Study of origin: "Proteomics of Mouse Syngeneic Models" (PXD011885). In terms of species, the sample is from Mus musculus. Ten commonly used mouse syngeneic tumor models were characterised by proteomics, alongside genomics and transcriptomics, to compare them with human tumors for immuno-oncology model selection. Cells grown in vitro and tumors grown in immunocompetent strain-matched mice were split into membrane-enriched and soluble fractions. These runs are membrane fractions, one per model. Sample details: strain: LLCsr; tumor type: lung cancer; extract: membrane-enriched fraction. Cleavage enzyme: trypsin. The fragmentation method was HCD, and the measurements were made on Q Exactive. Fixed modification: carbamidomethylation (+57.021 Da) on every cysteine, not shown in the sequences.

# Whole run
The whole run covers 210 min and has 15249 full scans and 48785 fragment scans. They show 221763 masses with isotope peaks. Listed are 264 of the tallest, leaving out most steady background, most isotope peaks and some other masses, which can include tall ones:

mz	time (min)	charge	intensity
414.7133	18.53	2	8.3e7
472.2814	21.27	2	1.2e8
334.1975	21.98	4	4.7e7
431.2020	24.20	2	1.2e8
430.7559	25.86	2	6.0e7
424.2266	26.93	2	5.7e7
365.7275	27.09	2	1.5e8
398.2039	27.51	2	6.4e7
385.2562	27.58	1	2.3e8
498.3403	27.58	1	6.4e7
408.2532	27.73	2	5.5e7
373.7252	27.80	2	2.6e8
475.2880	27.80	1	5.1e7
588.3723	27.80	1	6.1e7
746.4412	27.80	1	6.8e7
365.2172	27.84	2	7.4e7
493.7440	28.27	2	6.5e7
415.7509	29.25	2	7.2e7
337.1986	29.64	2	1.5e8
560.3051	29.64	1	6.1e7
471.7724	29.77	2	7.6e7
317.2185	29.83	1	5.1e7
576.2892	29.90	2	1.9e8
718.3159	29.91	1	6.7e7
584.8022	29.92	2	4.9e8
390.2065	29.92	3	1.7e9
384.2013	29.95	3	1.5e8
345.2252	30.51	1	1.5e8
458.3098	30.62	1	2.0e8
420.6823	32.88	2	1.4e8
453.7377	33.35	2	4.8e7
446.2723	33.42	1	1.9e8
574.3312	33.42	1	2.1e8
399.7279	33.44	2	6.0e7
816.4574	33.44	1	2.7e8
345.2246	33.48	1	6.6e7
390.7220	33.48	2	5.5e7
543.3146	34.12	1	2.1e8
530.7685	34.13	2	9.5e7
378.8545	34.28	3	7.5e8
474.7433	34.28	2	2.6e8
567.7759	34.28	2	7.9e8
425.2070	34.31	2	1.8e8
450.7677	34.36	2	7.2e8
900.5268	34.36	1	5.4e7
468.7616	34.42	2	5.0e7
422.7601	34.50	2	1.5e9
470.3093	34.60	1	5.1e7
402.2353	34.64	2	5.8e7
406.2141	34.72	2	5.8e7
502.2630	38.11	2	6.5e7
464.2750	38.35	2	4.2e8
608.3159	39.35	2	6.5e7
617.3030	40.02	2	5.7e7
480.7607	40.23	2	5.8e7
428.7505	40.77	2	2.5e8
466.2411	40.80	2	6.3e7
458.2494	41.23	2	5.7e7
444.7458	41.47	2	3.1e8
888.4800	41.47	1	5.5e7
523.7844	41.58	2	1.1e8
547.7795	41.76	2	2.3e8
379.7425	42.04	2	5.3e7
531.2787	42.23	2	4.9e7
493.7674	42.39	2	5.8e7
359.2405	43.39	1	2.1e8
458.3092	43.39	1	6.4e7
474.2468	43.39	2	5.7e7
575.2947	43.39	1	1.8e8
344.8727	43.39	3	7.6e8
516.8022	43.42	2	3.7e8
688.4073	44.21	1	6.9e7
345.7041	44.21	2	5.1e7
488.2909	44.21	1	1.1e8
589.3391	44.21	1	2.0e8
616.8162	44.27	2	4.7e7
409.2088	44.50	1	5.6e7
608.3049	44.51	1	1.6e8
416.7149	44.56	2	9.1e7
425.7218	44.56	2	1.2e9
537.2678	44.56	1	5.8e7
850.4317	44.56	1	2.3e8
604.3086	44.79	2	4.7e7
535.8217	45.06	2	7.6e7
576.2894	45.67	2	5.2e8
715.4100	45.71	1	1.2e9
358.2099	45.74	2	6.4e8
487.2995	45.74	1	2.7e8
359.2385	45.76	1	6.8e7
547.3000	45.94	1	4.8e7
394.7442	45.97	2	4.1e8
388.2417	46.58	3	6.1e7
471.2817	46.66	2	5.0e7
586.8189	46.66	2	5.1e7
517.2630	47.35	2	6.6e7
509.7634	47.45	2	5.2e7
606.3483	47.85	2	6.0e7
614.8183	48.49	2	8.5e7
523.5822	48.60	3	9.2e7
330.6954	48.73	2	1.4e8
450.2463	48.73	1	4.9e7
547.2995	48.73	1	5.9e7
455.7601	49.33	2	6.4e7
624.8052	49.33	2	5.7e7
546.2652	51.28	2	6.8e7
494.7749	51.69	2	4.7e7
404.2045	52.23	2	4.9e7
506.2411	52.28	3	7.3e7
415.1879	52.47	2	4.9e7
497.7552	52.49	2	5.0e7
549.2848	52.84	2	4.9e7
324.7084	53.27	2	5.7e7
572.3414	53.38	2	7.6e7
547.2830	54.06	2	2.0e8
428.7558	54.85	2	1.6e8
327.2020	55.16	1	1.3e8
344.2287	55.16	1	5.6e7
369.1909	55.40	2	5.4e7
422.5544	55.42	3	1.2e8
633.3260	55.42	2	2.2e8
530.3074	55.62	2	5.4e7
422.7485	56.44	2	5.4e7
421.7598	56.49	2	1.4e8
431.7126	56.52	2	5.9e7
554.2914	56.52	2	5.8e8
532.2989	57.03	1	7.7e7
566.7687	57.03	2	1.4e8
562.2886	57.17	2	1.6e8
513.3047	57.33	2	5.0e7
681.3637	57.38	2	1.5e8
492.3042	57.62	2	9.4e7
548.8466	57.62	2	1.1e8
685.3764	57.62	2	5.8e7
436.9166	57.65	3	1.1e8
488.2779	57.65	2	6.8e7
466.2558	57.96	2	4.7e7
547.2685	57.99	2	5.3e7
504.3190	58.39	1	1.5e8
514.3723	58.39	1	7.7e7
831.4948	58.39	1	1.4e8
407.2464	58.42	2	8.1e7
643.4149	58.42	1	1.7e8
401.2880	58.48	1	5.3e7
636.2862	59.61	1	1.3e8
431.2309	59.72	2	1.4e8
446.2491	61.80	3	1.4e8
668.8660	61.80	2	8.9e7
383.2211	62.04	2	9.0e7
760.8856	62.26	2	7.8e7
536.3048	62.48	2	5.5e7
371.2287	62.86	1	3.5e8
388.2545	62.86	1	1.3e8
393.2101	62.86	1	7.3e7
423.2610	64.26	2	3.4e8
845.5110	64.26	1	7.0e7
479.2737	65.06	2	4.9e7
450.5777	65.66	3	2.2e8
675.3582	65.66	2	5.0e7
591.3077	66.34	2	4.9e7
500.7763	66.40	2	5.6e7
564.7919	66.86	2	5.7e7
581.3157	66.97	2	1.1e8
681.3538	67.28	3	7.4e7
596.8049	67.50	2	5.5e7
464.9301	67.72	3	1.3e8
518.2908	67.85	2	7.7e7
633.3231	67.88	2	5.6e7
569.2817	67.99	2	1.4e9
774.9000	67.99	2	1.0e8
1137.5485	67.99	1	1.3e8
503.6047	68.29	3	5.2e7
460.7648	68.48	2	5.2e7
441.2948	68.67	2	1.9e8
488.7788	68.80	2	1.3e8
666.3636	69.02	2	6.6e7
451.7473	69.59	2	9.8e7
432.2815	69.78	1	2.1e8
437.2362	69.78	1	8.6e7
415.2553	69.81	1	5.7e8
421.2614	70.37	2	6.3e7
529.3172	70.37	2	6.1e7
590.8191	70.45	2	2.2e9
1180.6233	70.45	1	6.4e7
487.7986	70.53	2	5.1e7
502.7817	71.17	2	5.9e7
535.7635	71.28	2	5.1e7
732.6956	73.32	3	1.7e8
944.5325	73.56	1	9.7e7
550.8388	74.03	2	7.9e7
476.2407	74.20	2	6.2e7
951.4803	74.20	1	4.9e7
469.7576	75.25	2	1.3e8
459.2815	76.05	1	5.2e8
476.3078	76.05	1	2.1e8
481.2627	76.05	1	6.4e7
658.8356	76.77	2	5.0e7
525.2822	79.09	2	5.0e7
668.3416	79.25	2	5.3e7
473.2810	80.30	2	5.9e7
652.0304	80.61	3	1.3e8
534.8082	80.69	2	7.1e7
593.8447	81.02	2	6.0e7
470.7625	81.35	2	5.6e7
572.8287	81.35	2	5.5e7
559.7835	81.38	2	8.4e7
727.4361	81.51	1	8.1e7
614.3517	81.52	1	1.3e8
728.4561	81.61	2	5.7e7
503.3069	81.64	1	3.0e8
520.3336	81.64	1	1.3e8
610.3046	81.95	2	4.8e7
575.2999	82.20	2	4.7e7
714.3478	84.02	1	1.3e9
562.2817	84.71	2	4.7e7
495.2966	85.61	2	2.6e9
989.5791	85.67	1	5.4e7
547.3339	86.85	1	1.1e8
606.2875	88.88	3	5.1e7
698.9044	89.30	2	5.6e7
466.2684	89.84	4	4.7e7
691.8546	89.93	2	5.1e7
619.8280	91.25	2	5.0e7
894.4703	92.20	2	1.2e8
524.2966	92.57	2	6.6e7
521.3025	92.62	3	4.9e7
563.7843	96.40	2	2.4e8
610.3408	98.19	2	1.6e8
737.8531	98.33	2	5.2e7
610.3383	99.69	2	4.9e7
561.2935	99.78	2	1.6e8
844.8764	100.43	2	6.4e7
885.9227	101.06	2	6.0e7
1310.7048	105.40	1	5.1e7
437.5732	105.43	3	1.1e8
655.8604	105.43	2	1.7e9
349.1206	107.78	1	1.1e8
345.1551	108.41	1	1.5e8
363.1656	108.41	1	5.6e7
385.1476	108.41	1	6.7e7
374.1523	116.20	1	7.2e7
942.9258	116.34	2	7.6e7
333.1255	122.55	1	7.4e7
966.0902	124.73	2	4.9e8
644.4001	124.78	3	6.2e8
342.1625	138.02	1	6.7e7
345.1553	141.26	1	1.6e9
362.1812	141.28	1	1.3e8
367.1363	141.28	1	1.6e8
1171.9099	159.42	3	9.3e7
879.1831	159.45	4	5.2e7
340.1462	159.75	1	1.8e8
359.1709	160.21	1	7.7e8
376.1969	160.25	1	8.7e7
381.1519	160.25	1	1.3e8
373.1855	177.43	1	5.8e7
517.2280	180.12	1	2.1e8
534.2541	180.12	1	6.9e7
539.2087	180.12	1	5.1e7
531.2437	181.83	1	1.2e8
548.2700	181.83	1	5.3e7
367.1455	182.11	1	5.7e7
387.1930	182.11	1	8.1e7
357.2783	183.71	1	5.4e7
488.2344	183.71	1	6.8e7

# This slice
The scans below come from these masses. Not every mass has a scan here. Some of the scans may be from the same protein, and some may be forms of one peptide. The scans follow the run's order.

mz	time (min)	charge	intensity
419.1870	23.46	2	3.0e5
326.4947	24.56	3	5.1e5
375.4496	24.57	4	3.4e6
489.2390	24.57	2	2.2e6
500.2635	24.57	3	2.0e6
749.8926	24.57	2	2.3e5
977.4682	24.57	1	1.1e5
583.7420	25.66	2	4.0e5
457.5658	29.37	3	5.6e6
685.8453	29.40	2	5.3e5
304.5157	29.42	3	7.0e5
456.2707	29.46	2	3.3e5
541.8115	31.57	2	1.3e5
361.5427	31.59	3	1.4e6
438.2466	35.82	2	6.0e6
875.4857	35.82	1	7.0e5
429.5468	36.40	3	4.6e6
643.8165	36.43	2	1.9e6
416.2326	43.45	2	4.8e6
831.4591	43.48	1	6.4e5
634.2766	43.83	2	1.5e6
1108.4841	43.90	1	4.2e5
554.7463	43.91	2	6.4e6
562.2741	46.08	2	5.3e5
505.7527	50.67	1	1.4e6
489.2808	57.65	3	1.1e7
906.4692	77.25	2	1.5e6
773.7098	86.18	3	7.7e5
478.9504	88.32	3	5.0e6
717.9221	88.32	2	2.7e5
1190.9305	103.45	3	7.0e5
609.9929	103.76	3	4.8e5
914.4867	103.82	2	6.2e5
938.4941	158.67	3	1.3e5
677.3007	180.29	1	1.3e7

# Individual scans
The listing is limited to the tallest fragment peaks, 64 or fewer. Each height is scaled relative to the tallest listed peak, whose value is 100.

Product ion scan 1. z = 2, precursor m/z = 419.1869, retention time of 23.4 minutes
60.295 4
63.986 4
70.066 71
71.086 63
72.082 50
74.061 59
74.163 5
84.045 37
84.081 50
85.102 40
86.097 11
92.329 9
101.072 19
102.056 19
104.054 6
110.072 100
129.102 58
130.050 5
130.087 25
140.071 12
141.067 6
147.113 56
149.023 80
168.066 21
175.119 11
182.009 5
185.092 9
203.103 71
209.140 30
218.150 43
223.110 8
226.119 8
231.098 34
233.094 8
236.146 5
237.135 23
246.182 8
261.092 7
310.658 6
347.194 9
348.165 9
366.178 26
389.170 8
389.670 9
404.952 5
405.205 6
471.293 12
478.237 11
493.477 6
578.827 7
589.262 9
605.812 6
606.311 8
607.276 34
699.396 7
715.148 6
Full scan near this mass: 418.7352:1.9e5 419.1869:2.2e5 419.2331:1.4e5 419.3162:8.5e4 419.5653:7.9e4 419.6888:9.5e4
Suggested sequence: TEEMEAK (very strong)
Protein: Proliferation marker protein Ki-67 (Mki67, E9PVX6)
Assignments: 147.113 [y1+]; 218.150 [y2+]; 347.194 [y3+]; 478.237 [y4+]; 607.276 [y5+]; 231.098 [b2+]; 129.102 [y1-H2O+]; 130.087 [y1-NH3+]; 589.262 [y5-H2O+]; 74.061 [a1+]; 203.103 [a2+]; 84.045 [imm(E-H2O)]; 84.081 [imm(K-NH3)]; 102.056 [imm(E)]; 104.054 [imm(M)]

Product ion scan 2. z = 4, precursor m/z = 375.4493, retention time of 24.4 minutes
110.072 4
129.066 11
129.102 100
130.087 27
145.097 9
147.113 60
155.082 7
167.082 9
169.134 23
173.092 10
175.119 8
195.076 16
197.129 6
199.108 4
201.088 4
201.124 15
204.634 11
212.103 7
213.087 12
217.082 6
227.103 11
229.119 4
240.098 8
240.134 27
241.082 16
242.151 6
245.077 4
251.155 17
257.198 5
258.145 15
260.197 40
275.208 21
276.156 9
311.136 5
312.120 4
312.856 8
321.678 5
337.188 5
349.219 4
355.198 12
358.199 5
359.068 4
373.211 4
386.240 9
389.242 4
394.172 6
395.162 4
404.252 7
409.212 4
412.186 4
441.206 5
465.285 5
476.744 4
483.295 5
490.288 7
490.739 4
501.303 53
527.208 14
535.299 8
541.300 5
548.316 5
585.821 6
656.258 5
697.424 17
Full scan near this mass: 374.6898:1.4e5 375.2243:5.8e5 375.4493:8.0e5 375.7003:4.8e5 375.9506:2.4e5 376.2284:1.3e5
Suggested sequence: QEATDEKPVPEKK (very strong)
Protein: Proliferation marker protein Ki-67 (Mki67, E9PVX6)
Assignments: 147.113 [y1+]; 275.208 [y2+]; 404.252 [y3+]; 501.303 [y4+]; 251.155 [y4++]; 697.424 [y6+]; 349.219 [y6++]; 535.299 [y9++]; 585.821 [y10++]; 129.102 [y1-H2O+]; 130.087 [y1-NH3+]; 257.198 [y2-H2O+]; 386.240 [y3-H2O+]; 483.295 [y4-H2O+]; 242.151 [y4-H2O++]; 240.098 [b2-H2O+]; 241.082 [b2-NH3+]; 311.136 [b3-H2O+]; 312.120 [b3-NH3+]; 412.186 [b4-H2O+]; 527.208 [b5-H2O+]; 656.258 [b6-H2O+]; 441.206 [b8-H2O++]; 490.739 [b9-H2O++]; 337.188 [int(EKP-H2O)]; 355.198 [int(EKP)]

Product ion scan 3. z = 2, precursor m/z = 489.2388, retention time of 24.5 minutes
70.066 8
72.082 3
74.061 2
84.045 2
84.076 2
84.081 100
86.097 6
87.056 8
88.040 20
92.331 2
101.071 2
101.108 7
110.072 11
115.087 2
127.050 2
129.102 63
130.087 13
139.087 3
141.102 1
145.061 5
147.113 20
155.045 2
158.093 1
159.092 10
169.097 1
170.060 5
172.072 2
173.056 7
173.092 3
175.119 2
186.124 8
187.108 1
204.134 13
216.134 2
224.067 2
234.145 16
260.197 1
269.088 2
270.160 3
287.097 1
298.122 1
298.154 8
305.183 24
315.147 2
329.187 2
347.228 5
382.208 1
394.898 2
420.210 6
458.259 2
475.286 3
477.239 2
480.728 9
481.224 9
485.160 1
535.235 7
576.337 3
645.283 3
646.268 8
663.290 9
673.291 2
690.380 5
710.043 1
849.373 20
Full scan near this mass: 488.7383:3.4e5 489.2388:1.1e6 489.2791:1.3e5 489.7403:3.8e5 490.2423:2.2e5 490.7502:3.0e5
Suggested sequence: KWQDDTGK (very strong)
Protein: Large ribosomal subunit protein uL3 (Rpl3, P27659)
Assignments: 147.113 [y1+]; 204.134 [y2+]; 305.183 [y3+]; 420.210 [y4+]; 535.235 [y5+]; 663.290 [y6+]; 849.373 [y7+]; 673.291 [b5+]; 129.102 [y1-H2O+]; 130.087 [y1-NH3+]; 186.124 [y2-H2O+]; 187.108 [y2-NH3+]; 645.283 [y6-H2O+]; 646.268 [y6-NH3+]; 298.154 [b2-NH3+]; 101.108 [a1+]; 480.728 [prec-NH3++]; 74.061 [imm(T)]; 84.045 [imm(Q-NH3)]; 84.081 [imm(K-NH3)]; 88.040 [imm(D)]; 101.071 [imm(Q)]; 159.092 [imm(W)]

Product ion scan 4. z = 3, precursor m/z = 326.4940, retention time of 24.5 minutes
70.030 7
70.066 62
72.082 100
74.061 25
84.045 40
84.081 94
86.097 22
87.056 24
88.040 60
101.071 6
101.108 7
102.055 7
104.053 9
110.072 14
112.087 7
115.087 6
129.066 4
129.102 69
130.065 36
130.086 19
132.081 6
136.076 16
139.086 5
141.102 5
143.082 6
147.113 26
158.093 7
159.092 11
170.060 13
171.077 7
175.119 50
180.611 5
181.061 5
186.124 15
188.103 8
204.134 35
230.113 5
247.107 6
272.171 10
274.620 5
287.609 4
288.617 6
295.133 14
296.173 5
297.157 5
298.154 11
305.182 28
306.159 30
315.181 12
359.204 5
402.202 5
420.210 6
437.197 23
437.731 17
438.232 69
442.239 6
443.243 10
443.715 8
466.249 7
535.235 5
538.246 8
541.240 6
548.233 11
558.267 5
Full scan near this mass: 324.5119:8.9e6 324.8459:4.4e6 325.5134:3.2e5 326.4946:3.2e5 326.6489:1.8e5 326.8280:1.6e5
Same neutral mass as scan 3, in a different charge state and at about the same time. Shared peaks include that scan's y1+, y2+, y3+, y4+ and y5+.
Suggested sequence: KWQDDTGK (very strong)
Protein: Large ribosomal subunit protein uL3 (Rpl3, P27659)
Assignments: 147.113 [y1+]; 74.061 [y1++]; 204.134 [y2+]; 305.182 [y3+]; 420.210 [y4+]; 535.235 [y5+]; 315.181 [b2+]; 158.093 [b2++]; 443.243 [b3+]; 558.267 [b4+]; 129.102 [y1-H2O+]; 130.086 [y1-NH3+]; 186.124 [y2-H2O+]; 402.202 [y4-H2O+]; 298.154 [b2-NH3+]; 541.240 [b4-NH3+]; 101.108 [a1+]; 84.045 [imm(Q-NH3)]; 84.081 [imm(K-NH3)]; 88.040 [imm(D)]; 101.071 [imm(Q)]; 159.092 [imm(W)]

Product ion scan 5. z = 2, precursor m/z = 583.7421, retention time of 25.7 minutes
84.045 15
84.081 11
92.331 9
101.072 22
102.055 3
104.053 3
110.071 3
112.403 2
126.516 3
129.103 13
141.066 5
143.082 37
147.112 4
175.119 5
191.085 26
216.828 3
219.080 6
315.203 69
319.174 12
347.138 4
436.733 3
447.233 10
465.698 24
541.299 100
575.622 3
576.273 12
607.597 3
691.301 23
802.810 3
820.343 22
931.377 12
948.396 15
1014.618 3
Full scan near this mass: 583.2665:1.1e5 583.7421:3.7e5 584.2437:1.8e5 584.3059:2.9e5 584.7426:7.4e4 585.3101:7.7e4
Suggested sequence: SMQEDEQSGR (very strong)
Protein: Vesicle-trafficking protein SEC22b (Sec22b, O08547)
Assignments: 175.119 [y1+]; 319.174 [y3+]; 447.233 [y4+]; 576.273 [y5+]; 691.301 [y6+]; 820.343 [y7+]; 948.396 [y8+]; 219.080 [b2+]; 347.138 [b3+]; 931.377 [y8-NH3+]; 465.698 [y8-H2O++]; 191.085 [a2+]; 84.045 [imm(E-H2O)]; 101.072 [imm(Q)]; 102.055 [imm(E)]; 104.053 [imm(M)]

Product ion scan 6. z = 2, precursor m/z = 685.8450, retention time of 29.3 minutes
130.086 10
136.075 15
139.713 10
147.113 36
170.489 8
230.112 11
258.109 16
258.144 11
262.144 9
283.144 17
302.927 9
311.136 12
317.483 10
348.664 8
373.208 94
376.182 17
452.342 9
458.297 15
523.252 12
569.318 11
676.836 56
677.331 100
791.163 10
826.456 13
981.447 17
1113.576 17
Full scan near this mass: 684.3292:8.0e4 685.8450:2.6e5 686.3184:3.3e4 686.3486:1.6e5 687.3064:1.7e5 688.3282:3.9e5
Relative to scan 2, this peptide measures about 128.09 Da lighter. Recurring here: scan 2's y1+. Shifted by that mass: scan 2's y4+ to 373.208 (y3+ here), y6+ to 569.318 (y5+ here).
Suggested sequence: QEATDEKPVPEK (strong)
Protein: Proliferation marker protein Ki-67 (Mki67, E9PVX6)
Assignments: 147.113 [y1+]; 373.208 [y3+]; 569.318 [y5+]; 826.456 [y7+]; 1113.576 [y10+]; 258.109 [b2+]; 130.086 [y1-NH3+]; 258.144 [y2-H2O+]; 311.136 [b3-H2O+]; 981.447 [b9-NH3+]; 230.112 [a2+]; 676.836 [prec-H2O++]; 677.331 [prec-NH3++]

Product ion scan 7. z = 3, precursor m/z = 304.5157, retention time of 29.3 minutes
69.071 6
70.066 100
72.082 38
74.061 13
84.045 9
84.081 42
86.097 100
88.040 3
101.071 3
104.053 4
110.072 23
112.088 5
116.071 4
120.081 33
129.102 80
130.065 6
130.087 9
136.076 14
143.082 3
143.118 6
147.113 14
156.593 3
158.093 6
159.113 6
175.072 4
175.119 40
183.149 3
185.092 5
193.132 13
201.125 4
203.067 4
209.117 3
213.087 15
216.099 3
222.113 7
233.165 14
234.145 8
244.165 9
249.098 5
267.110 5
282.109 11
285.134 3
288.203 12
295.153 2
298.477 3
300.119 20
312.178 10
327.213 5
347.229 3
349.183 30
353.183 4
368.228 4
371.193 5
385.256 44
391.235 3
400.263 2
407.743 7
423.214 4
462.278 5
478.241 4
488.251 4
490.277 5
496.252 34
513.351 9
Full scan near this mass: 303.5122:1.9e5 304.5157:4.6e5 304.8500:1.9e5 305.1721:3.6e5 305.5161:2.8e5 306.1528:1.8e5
Suggested sequence: PDSVKPLR (very strong)
Protein: Proliferation marker protein Ki-67 (Mki67, E9PVX6)
Assignments: 175.119 [y1+]; 288.203 [y2+]; 385.256 [y3+]; 193.132 [y3++]; 513.351 [y4+]; 407.743 [y7++]; 213.087 [b2+]; 300.119 [b3+]; 158.093 [y1-NH3+]; 368.228 [y3-NH3+]; 282.109 [b3-H2O+]; 185.092 [a2+]; 175.072 [int(DS-CO)]; 203.067 [int(DS)]; 70.066 [imm(P)]; 72.082 [imm(V)]; 84.081 [imm(K-NH3)]; 86.097 [imm(L/I)]; 88.040 [imm(D)]; 112.088 [imm(R-NH3)]

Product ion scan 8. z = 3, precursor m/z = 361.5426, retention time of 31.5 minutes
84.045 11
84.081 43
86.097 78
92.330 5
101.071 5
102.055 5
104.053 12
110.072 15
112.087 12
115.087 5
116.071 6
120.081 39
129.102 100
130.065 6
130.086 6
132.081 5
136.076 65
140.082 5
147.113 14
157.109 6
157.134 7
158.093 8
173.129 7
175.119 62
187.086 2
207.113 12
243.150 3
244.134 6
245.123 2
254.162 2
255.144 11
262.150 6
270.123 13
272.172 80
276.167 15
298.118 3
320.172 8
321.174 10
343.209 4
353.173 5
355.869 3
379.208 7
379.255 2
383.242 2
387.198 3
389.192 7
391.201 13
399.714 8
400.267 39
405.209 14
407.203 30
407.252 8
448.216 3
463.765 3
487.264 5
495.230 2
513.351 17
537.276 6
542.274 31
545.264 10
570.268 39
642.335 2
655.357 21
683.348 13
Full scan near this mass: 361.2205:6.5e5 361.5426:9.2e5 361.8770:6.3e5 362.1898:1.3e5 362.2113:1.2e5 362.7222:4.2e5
Suggested sequence: RYSYLKPR (very strong)
Protein: ATP synthase F(0) complex subunit e, mitochondrial (Atp5me, Q06185)
Assignments: 175.119 [y1+]; 272.172 [y2+]; 400.267 [y3+]; 513.351 [y4+]; 320.172 [b2+]; 407.203 [b3+]; 570.268 [b4+]; 683.348 [b5+]; 157.109 [y1-H2O+]; 158.093 [y1-NH3+]; 254.162 [y2-H2O+]; 255.144 [y2-NH3+]; 383.242 [y3-NH3+]; 389.192 [b3-H2O+]; 379.208 [a3+]; 542.274 [a4+]; 655.357 [a5+]; 355.869 [prec-NH3+++]; 84.081 [imm(K-NH3)]; 86.097 [imm(L/I)]; 112.087 [imm(R-NH3)]; 136.076 [imm(Y)]

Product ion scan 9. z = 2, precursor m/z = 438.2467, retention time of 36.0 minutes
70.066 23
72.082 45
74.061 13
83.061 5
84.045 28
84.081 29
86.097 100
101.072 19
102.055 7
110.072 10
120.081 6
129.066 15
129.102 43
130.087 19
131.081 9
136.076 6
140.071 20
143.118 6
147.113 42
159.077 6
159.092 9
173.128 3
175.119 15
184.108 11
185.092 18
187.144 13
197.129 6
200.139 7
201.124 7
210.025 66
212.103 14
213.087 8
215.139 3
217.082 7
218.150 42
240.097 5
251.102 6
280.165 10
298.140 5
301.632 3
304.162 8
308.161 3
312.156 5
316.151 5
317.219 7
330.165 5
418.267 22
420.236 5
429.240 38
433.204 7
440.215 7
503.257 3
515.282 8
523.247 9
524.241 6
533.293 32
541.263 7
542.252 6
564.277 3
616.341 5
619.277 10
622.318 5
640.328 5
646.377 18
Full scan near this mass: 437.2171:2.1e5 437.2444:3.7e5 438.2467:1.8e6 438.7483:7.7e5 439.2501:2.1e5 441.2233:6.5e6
Suggested sequence: QTLDTVAK (very strong)
Protein: Proliferation marker protein Ki-67 (Mki67, E9PVX6)
Assignments: 147.113 [y1+]; 218.150 [y2+]; 317.219 [y3+]; 418.267 [y4+]; 533.293 [y5+]; 646.377 [y6+]; 129.102 [y1-H2O+]; 130.087 [y1-NH3+]; 200.139 [y2-H2O+]; 201.124 [y2-NH3+]; 515.282 [y5-H2O+]; 212.103 [b2-H2O+]; 213.087 [b2-NH3+]; 440.215 [b4-H2O+]; 541.263 [b5-H2O+]; 640.328 [b6-H2O+]; 101.072 [a1+]; 429.240 [prec-H2O++]; 187.144 [int(TL-CO)]; 197.129 [int(TL-H2O)]; 215.139 [int(TL)]; 217.082 [int(DT)]; 298.140 [int(DTV-H2O)]; 312.156 [int(TLD-H2O)]; 316.151 [int(DTV)]; 330.165 [int(TLD)]; 72.082 [imm(V)]; 74.061 [imm(T)]; 84.045 [imm(Q-NH3)]; 84.081 [imm(K-NH3)]; 86.097 [imm(L/I)]

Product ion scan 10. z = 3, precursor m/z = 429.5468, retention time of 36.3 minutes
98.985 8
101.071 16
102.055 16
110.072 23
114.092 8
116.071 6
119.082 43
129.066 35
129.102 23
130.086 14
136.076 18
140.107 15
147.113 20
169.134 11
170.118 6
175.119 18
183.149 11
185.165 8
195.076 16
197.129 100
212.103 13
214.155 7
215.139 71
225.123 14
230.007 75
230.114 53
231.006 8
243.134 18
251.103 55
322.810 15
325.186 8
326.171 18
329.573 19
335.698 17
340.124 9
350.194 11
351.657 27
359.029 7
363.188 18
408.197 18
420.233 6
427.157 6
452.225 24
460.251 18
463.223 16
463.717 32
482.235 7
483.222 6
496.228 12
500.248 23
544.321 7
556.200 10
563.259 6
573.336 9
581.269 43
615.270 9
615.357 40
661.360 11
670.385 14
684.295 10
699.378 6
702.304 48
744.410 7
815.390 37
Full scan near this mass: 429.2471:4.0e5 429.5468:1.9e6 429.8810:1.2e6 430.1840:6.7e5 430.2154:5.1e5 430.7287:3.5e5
Suggested sequence: EITQISDHSEK (very strong)
Protein: Proliferation marker protein Ki-67 (Mki67, E9PVX6)
Assignments: 147.113 [y1+]; 363.188 [y3+]; 500.248 [y4+]; 615.270 [y5+]; 702.304 [y6+]; 351.657 [y6++]; 815.390 [y7+]; 408.197 [y7++]; 243.134 [b2+]; 129.102 [y1-H2O+]; 130.086 [y1-NH3+]; 482.235 [y4-H2O+]; 483.222 [y4-NH3+]; 684.295 [y6-H2O+]; 463.223 [y8-H2O++]; 463.717 [y8-NH3++]; 225.123 [b2-H2O+]; 326.171 [b3-H2O+]; 102.055 [a1+]; 215.139 [a2+]; 340.124 [int(SDH)]; 427.157 [int(SDHS)]; 101.071 [imm(Q)]; 110.072 [imm(H)]

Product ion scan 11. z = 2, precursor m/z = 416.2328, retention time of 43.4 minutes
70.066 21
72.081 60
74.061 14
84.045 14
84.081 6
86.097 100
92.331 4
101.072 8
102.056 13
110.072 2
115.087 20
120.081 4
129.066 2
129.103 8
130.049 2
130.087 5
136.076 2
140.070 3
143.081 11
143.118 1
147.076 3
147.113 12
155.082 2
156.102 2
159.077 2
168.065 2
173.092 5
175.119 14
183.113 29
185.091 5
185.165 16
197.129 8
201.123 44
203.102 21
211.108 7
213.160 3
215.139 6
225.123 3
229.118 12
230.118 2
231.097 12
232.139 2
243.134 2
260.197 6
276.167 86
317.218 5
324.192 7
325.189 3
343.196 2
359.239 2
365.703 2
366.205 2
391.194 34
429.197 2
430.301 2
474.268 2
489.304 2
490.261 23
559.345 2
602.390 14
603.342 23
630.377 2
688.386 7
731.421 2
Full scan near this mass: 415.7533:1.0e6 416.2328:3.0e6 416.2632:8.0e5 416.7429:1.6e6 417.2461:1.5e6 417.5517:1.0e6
Suggested sequence: EVLVDTR (very strong)
Protein: Proliferation marker protein Ki-67 (Mki67, E9PVX6)
Assignments: 175.119 [y1+]; 276.167 [y2+]; 391.194 [y3+]; 490.261 [y4+]; 603.342 [y5+]; 229.118 [b2+]; 343.196 [y6-NH3++]; 211.108 [b2-H2O+]; 324.192 [b3-H2O+]; 102.056 [a1+]; 201.123 [a2+]; 185.165 [int(VL-CO)]; 213.160 [int(VL)]; 72.081 [imm(V)]; 74.061 [imm(T)]; 84.045 [imm(E-H2O)]; 86.097 [imm(L/I)]

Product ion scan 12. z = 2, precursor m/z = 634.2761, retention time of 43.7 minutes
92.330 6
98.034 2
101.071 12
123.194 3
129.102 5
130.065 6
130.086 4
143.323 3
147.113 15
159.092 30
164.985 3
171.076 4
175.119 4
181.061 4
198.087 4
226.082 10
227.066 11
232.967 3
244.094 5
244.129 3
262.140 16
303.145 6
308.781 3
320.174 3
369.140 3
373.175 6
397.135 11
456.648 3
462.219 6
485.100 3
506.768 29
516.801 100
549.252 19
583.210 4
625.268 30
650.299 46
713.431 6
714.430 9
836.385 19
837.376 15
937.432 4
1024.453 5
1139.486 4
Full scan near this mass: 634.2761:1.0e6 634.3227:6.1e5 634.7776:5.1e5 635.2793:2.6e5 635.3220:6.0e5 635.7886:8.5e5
Suggested sequence: QDSTWTSAEDK (very strong)
Protein: Complement component receptor 1-like protein (Cr1l, Q64735)
Assignments: 147.113 [y1+]; 262.140 [y2+]; 462.219 [y4+]; 549.252 [y5+]; 650.299 [y6+]; 836.385 [y7+]; 937.432 [y8+]; 1024.453 [y9+]; 1139.486 [y10+]; 244.094 [b2+]; 129.102 [y1-H2O+]; 130.086 [y1-NH3+]; 244.129 [y2-H2O+]; 373.175 [y3-H2O+]; 226.082 [b2-H2O+]; 227.066 [b2-NH3+]; 101.071 [a1+]; 625.268 [prec-H2O++]; 159.092 [imm(W)]

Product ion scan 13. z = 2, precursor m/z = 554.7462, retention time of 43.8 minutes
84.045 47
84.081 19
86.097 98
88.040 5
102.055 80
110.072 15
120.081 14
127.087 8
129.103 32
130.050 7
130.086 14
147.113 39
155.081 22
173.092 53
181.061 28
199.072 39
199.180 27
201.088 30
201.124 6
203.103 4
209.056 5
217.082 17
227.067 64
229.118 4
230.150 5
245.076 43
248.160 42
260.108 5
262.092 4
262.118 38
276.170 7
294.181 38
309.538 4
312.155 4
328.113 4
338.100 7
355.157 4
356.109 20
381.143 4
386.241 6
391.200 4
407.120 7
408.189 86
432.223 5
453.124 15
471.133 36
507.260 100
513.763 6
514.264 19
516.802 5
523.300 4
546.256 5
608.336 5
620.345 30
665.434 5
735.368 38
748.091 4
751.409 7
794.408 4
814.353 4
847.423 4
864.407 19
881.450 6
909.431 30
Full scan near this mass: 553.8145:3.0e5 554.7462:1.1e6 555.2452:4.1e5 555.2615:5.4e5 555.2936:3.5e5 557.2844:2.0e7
Suggested sequence: EDEDIVCTK (very strong)
Protein: Proliferation marker protein Ki-67 (Mki67, E9PVX6)
Assignments: 147.113 [y1+]; 248.160 [y2+]; 408.189 [y3+]; 507.260 [y4+]; 620.345 [y5+]; 735.368 [y6+]; 864.407 [y7+]; 245.076 [b2+]; 129.103 [y1-H2O+]; 130.086 [y1-NH3+]; 230.150 [y2-H2O+]; 227.067 [b2-H2O+]; 356.109 [b3-H2O+]; 471.133 [b4-H2O+]; 102.055 [a1+]; 217.082 [a2+]; 201.124 [int(DI-CO)]; 229.118 [int(DI)]; 260.108 [int(VC)]; 84.045 [imm(E-H2O)]; 84.081 [imm(K-NH3)]; 86.097 [imm(L/I)]; 88.040 [imm(D)]

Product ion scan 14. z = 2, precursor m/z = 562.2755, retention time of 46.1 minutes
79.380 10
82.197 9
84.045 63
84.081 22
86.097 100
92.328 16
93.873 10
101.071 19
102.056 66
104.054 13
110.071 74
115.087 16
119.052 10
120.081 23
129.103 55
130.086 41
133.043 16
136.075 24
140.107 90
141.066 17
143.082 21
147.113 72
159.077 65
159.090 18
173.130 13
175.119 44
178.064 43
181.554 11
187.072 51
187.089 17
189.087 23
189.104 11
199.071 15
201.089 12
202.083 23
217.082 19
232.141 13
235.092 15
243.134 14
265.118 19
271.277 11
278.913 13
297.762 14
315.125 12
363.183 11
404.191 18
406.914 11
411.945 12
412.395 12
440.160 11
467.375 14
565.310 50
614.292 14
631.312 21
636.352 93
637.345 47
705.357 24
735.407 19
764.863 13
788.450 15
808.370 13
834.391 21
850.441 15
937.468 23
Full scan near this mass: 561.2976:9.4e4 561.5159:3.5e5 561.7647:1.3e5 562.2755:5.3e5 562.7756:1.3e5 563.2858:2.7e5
Suggested sequence: GESDVAYVQR (very strong)
Protein: Coiled-coil domain-containing protein 137 (Ccdc137, Q8R0K4)
Assignments: 175.119 [y1+]; 565.310 [y4+]; 636.352 [y5+]; 735.407 [y6+]; 850.441 [y7+]; 937.468 [y8+]; 187.072 [b2+]; 159.077 [a2+]; 84.045 [imm(E-H2O)]; 101.071 [imm(Q)]; 102.056 [imm(E)]; 136.075 [imm(Y)]

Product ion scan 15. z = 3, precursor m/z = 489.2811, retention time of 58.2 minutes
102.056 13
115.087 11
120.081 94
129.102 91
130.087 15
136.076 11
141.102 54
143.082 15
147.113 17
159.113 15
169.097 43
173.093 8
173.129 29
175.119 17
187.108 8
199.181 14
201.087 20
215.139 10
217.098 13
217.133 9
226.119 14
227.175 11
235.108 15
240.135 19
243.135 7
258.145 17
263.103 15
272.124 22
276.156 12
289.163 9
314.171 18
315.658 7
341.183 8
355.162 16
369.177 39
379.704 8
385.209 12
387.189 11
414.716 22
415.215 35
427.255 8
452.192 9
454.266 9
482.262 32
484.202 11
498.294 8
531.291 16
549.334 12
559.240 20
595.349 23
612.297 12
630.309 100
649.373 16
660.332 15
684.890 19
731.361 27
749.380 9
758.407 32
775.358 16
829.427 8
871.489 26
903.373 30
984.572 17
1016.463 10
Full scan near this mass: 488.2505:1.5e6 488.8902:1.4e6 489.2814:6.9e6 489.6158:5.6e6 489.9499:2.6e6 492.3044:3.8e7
Suggested sequence: PAAEILIKPQEEK (very strong)
Protein: Proliferation marker protein Ki-67 (Mki67, E9PVX6)
Assignments: 147.113 [y1+]; 276.156 [y2+]; 630.309 [y5+]; 315.658 [y5++]; 758.407 [y6+]; 379.704 [y6++]; 871.489 [y7+]; 984.572 [y8+]; 549.334 [y9++]; 649.373 [y11++]; 684.890 [y12++]; 169.097 [b2+]; 240.135 [b3+]; 369.177 [b4+]; 482.262 [b5+]; 595.349 [b6+]; 129.102 [y1-H2O+]; 130.087 [y1-NH3+]; 258.145 [y2-H2O+]; 387.189 [y3-H2O+]; 612.297 [y5-H2O+]; 141.102 [a2+]; 341.183 [a4+]; 454.266 [a5+]; 115.087 [int(AA-CO)]; 143.082 [int(AA)]; 173.093 [int(AE-CO)]; 199.181 [int(IL-CO)]; 201.087 [int(AE)]; 215.139 [int(EI-CO)]; 226.119 [int(PQ)]; 227.175 [int(IL)]; 243.135 [int(EI)]; 272.124 [int(AAE)]; 314.171 [int(AEI)]; 355.162 [int(PQE)]; 385.209 [int(AAEI)]; 427.255 [int(AEIL)]; 484.202 [int(PQEE)]; 102.056 [imm(E)]

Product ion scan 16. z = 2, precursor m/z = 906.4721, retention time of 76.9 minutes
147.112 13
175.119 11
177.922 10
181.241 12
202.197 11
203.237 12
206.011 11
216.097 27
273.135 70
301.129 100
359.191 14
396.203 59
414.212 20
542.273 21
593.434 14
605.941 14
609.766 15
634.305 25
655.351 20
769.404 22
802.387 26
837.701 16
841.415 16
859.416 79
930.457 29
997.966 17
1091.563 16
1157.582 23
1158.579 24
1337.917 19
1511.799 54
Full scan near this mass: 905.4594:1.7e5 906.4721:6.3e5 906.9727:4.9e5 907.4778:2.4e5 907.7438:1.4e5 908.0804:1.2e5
Suggested sequence: HYLQLNLAGPAEQETK (very strong)
Protein: Equilibrative nucleoside transporter 1 (Slc29a1, Q9JIM1)
Assignments: 147.112 [y1+]; 634.305 [y5+]; 802.387 [y7+]; 859.416 [y8+]; 930.457 [y9+]; 1157.582 [y11+]; 1511.799 [y14+]; 301.129 [b2+]; 414.212 [b3+]; 542.273 [b4+]; 655.351 [b5+]; 769.404 [b6+]; 359.191 [y3-H2O+]; 841.415 [y8-H2O+]; 396.203 [b3-H2O+]; 273.135 [a2+]; 1158.579 [y11+ iso1]

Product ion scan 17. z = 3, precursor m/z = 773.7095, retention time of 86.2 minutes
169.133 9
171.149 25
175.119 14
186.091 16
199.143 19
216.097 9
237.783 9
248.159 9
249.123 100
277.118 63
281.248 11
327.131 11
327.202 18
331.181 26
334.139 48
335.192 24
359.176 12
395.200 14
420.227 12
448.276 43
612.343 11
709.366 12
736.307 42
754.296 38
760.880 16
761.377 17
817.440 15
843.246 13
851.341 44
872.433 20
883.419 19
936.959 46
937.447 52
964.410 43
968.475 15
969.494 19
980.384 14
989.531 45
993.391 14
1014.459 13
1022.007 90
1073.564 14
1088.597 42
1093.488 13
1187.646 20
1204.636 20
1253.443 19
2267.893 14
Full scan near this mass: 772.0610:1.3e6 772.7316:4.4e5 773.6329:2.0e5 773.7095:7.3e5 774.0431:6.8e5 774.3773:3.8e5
Suggested sequence: FEGLETDADHNSNQSLLLSTK (strong)
Protein: IQ motif containing GTPase activating protein 3 (Iqgap3, F8VQ29)
Assignments: 248.159 [y2+]; 335.192 [y3+]; 448.276 [y4+]; 1204.636 [y11+]; 872.433 [y16++]; 936.959 [y17++]; 1022.007 [y19++]; 277.118 [b2+]; 334.139 [b3+]; 1073.564 [y10-NH3+]; 1187.646 [y11-NH3+]; 249.123 [a2+]; 216.097 [int(QS)]

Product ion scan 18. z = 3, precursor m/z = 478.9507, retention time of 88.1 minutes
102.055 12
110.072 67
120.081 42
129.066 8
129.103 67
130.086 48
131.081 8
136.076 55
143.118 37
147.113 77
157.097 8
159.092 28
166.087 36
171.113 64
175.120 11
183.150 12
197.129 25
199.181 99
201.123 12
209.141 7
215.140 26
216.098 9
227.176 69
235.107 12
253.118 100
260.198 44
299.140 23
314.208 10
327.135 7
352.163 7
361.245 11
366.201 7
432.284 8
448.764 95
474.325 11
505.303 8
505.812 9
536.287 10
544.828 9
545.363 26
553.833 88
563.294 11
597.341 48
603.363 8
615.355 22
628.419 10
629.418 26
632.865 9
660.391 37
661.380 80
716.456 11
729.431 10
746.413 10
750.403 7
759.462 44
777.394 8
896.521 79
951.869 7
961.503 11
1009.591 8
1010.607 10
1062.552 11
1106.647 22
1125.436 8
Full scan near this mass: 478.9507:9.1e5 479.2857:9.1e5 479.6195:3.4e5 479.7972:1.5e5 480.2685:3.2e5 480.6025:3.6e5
Suggested sequence: LGASPLHVDLATLK (very strong)
Protein: V-type proton ATPase subunit S1 (Atp6ap1, Q9R1Q9)
Assignments: 147.113 [y1+]; 260.198 [y2+]; 361.245 [y3+]; 432.284 [y4+]; 545.363 [y5+]; 660.391 [y6+]; 759.462 [y7+]; 896.521 [y8+]; 448.764 [y8++]; 1009.591 [y9+]; 505.303 [y9++]; 1106.647 [y10+]; 553.833 [y10++]; 597.341 [y11++]; 632.865 [y12++]; 661.380 [y13++]; 171.113 [b2+]; 129.103 [y1-H2O+]; 130.086 [y1-NH3+]; 544.828 [y10-H2O++]; 143.118 [a2+]; 129.066 [int(GA)]; 197.129 [int(TL-H2O)]; 215.140 [int(TL)]; 216.098 [int(GAS)]; 352.163 [int(HVD)]; 110.072 [imm(H)]

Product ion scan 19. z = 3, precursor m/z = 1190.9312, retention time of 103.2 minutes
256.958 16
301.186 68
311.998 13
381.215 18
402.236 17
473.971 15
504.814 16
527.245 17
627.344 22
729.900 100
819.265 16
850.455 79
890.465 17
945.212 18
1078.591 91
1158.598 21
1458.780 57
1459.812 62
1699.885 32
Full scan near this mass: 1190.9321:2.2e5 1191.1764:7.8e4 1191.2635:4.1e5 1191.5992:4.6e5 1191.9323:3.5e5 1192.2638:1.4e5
Suggested sequence: AMVADNSVGDIESPVTPSTPGSPPVSPGPLSPGATPGK (weak)
Protein: RELT-like protein 1 (Rell1, Q8K2J7), if the peptide is right
Assignments: 301.186 [y3+]; 402.236 [y4+]; 627.344 [y7+]; 1078.591 [y12+]; 1458.780 [y16+]; 729.900 [y16++]; 1699.885 [y19+]; 850.455 [y19++]; 381.215 [int(SPPV)]; 527.245 [int(PSTPGS)]

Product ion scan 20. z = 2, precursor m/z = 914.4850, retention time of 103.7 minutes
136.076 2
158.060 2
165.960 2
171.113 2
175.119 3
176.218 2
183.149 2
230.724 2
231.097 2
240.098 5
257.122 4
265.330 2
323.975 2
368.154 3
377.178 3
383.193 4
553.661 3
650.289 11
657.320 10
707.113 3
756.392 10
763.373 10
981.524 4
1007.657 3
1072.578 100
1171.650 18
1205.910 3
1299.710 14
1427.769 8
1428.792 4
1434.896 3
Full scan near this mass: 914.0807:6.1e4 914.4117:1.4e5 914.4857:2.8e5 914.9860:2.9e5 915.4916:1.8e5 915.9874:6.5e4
Suggested sequence: VATEQQVPLVLWSSDR (very strong)
Protein: V-type proton ATPase subunit S1 (Atp6ap1, Q9R1Q9)
Assignments: 175.119 [y1+]; 377.178 [y3+]; 650.289 [y5+]; 763.373 [y6+]; 1072.578 [y9+]; 1171.650 [y10+]; 1299.710 [y11+]; 1427.769 [y12+]; 171.113 [b2+]; 657.320 [b6+]; 756.392 [b7+]; 383.193 [b4-H2O+]; 231.097 [int(TE)]; 257.122 [int(QQ)]

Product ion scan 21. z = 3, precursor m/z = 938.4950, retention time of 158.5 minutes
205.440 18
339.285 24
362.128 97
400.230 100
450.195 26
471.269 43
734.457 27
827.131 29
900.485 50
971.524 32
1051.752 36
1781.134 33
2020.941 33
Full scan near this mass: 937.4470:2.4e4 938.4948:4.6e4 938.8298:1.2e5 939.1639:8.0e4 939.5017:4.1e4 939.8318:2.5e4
Suggested sequence: FLNPAVVAPDAFDIVAMAAGSTLAAPQR (weak)
Protein: IQ motif containing GTPase activating protein 3 (Iqgap3, F8VQ29), if the peptide is right
Assignments: 400.230 [y3+]; 471.269 [y4+]; 900.485 [y9+]; 971.524 [y10+]

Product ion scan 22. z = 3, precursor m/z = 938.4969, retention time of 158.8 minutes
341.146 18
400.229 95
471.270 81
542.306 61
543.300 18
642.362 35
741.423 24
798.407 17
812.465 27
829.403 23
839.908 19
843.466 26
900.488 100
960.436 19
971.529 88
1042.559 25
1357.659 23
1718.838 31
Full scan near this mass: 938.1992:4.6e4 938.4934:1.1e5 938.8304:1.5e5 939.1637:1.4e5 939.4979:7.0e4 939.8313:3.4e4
Suggested sequence: FLNPAVVAPDAFDIVAMAAGSTLAAPQR (strong)
Protein: IQ motif containing GTPase activating protein 3 (Iqgap3, F8VQ29)
Assignments: 400.229 [y3+]; 471.270 [y4+]; 542.306 [y5+]; 843.466 [y8+]; 900.488 [y9+]; 971.529 [y10+]; 1042.559 [y11+]; 543.300 [b5+]; 642.362 [b6+]; 741.423 [b7+]; 812.465 [b8+]; 1357.659 [b13+]

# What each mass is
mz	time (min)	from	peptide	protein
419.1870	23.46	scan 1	TEEMEAK	Mki67
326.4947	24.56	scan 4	KWQDDTGK	Rpl3
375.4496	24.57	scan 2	QEATDEKPVPEKK	Mki67
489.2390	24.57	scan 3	KWQDDTGK	Rpl3
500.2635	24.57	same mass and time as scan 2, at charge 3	QEATDEKPVPEKK	Mki67
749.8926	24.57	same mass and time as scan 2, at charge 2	QEATDEKPVPEKK	Mki67
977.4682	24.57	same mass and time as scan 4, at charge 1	KWQDDTGK	Rpl3
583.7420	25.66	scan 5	SMQEDEQSGR	Sec22b
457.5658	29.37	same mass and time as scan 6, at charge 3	QEATDEKPVPEK	Mki67
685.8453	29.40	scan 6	QEATDEKPVPEK	Mki67
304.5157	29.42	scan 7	PDSVKPLR	Mki67
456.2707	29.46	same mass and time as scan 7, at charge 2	PDSVKPLR	Mki67
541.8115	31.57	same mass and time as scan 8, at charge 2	RYSYLKPR	Atp5me
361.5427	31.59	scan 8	RYSYLKPR	Atp5me
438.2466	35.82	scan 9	QTLDTVAK	Mki67
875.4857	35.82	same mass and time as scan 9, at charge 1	QTLDTVAK	Mki67
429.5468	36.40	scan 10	EITQISDHSEK	Mki67
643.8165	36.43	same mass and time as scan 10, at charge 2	EITQISDHSEK	Mki67
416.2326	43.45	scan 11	EVLVDTR	Mki67
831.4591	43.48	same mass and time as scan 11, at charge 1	EVLVDTR	Mki67
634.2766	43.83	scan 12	QDSTWTSAEDK	Cr1l
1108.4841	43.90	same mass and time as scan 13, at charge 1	EDEDIVCTK	Mki67
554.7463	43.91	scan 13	EDEDIVCTK	Mki67
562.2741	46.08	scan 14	GESDVAYVQR	Ccdc137
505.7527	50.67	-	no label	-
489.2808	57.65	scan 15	PAAEILIKPQEEK	Mki67
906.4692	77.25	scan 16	HYLQLNLAGPAEQETK	Slc29a1
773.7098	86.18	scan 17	FEGLETDADHNSNQSLLLSTK	Iqgap3
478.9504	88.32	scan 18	LGASPLHVDLATLK	Atp6ap1
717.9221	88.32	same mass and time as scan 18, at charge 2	LGASPLHVDLATLK	Atp6ap1
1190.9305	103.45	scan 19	AMVADNSVGDIESPVTPSTPGSPPVSPGPLSPGATPGK (uncertain)	Rell1, if the peptide is right
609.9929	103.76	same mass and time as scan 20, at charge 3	VATEQQVPLVLWSSDR	Atp6ap1
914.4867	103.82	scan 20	VATEQQVPLVLWSSDR	Atp6ap1
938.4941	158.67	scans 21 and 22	FLNPAVVAPDAFDIVAMAAGSTLAAPQR	Iqgap3
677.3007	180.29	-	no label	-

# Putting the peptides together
- Scans 1, 2, 6, 7, 9, 10, 11, 13 and 15: 9 peptides of Proliferation marker protein Ki-67 (Mki67, E9PVX6). These scans cover residues 2833-2840, 2866-2876, 2892-2899, 2914-2920, 2958-2970, 3009-3015, 3110-3122 and 3163-3171 of its 3177 residues.
- Scans 17 and 22: 2 peptides of IQ motif containing GTPase activating protein 3 (Iqgap3, F8VQ29). These scans cover residues 1180-1207 and 1351-1371 of its 1632 residues. Scan 21 may belong here too.
- Scans 18 and 20: 2 peptides of V-type proton ATPase subunit S1 (Atp6ap1, Q9R1Q9). These scans cover residues 33-48 and 146-159 of its 463 residues.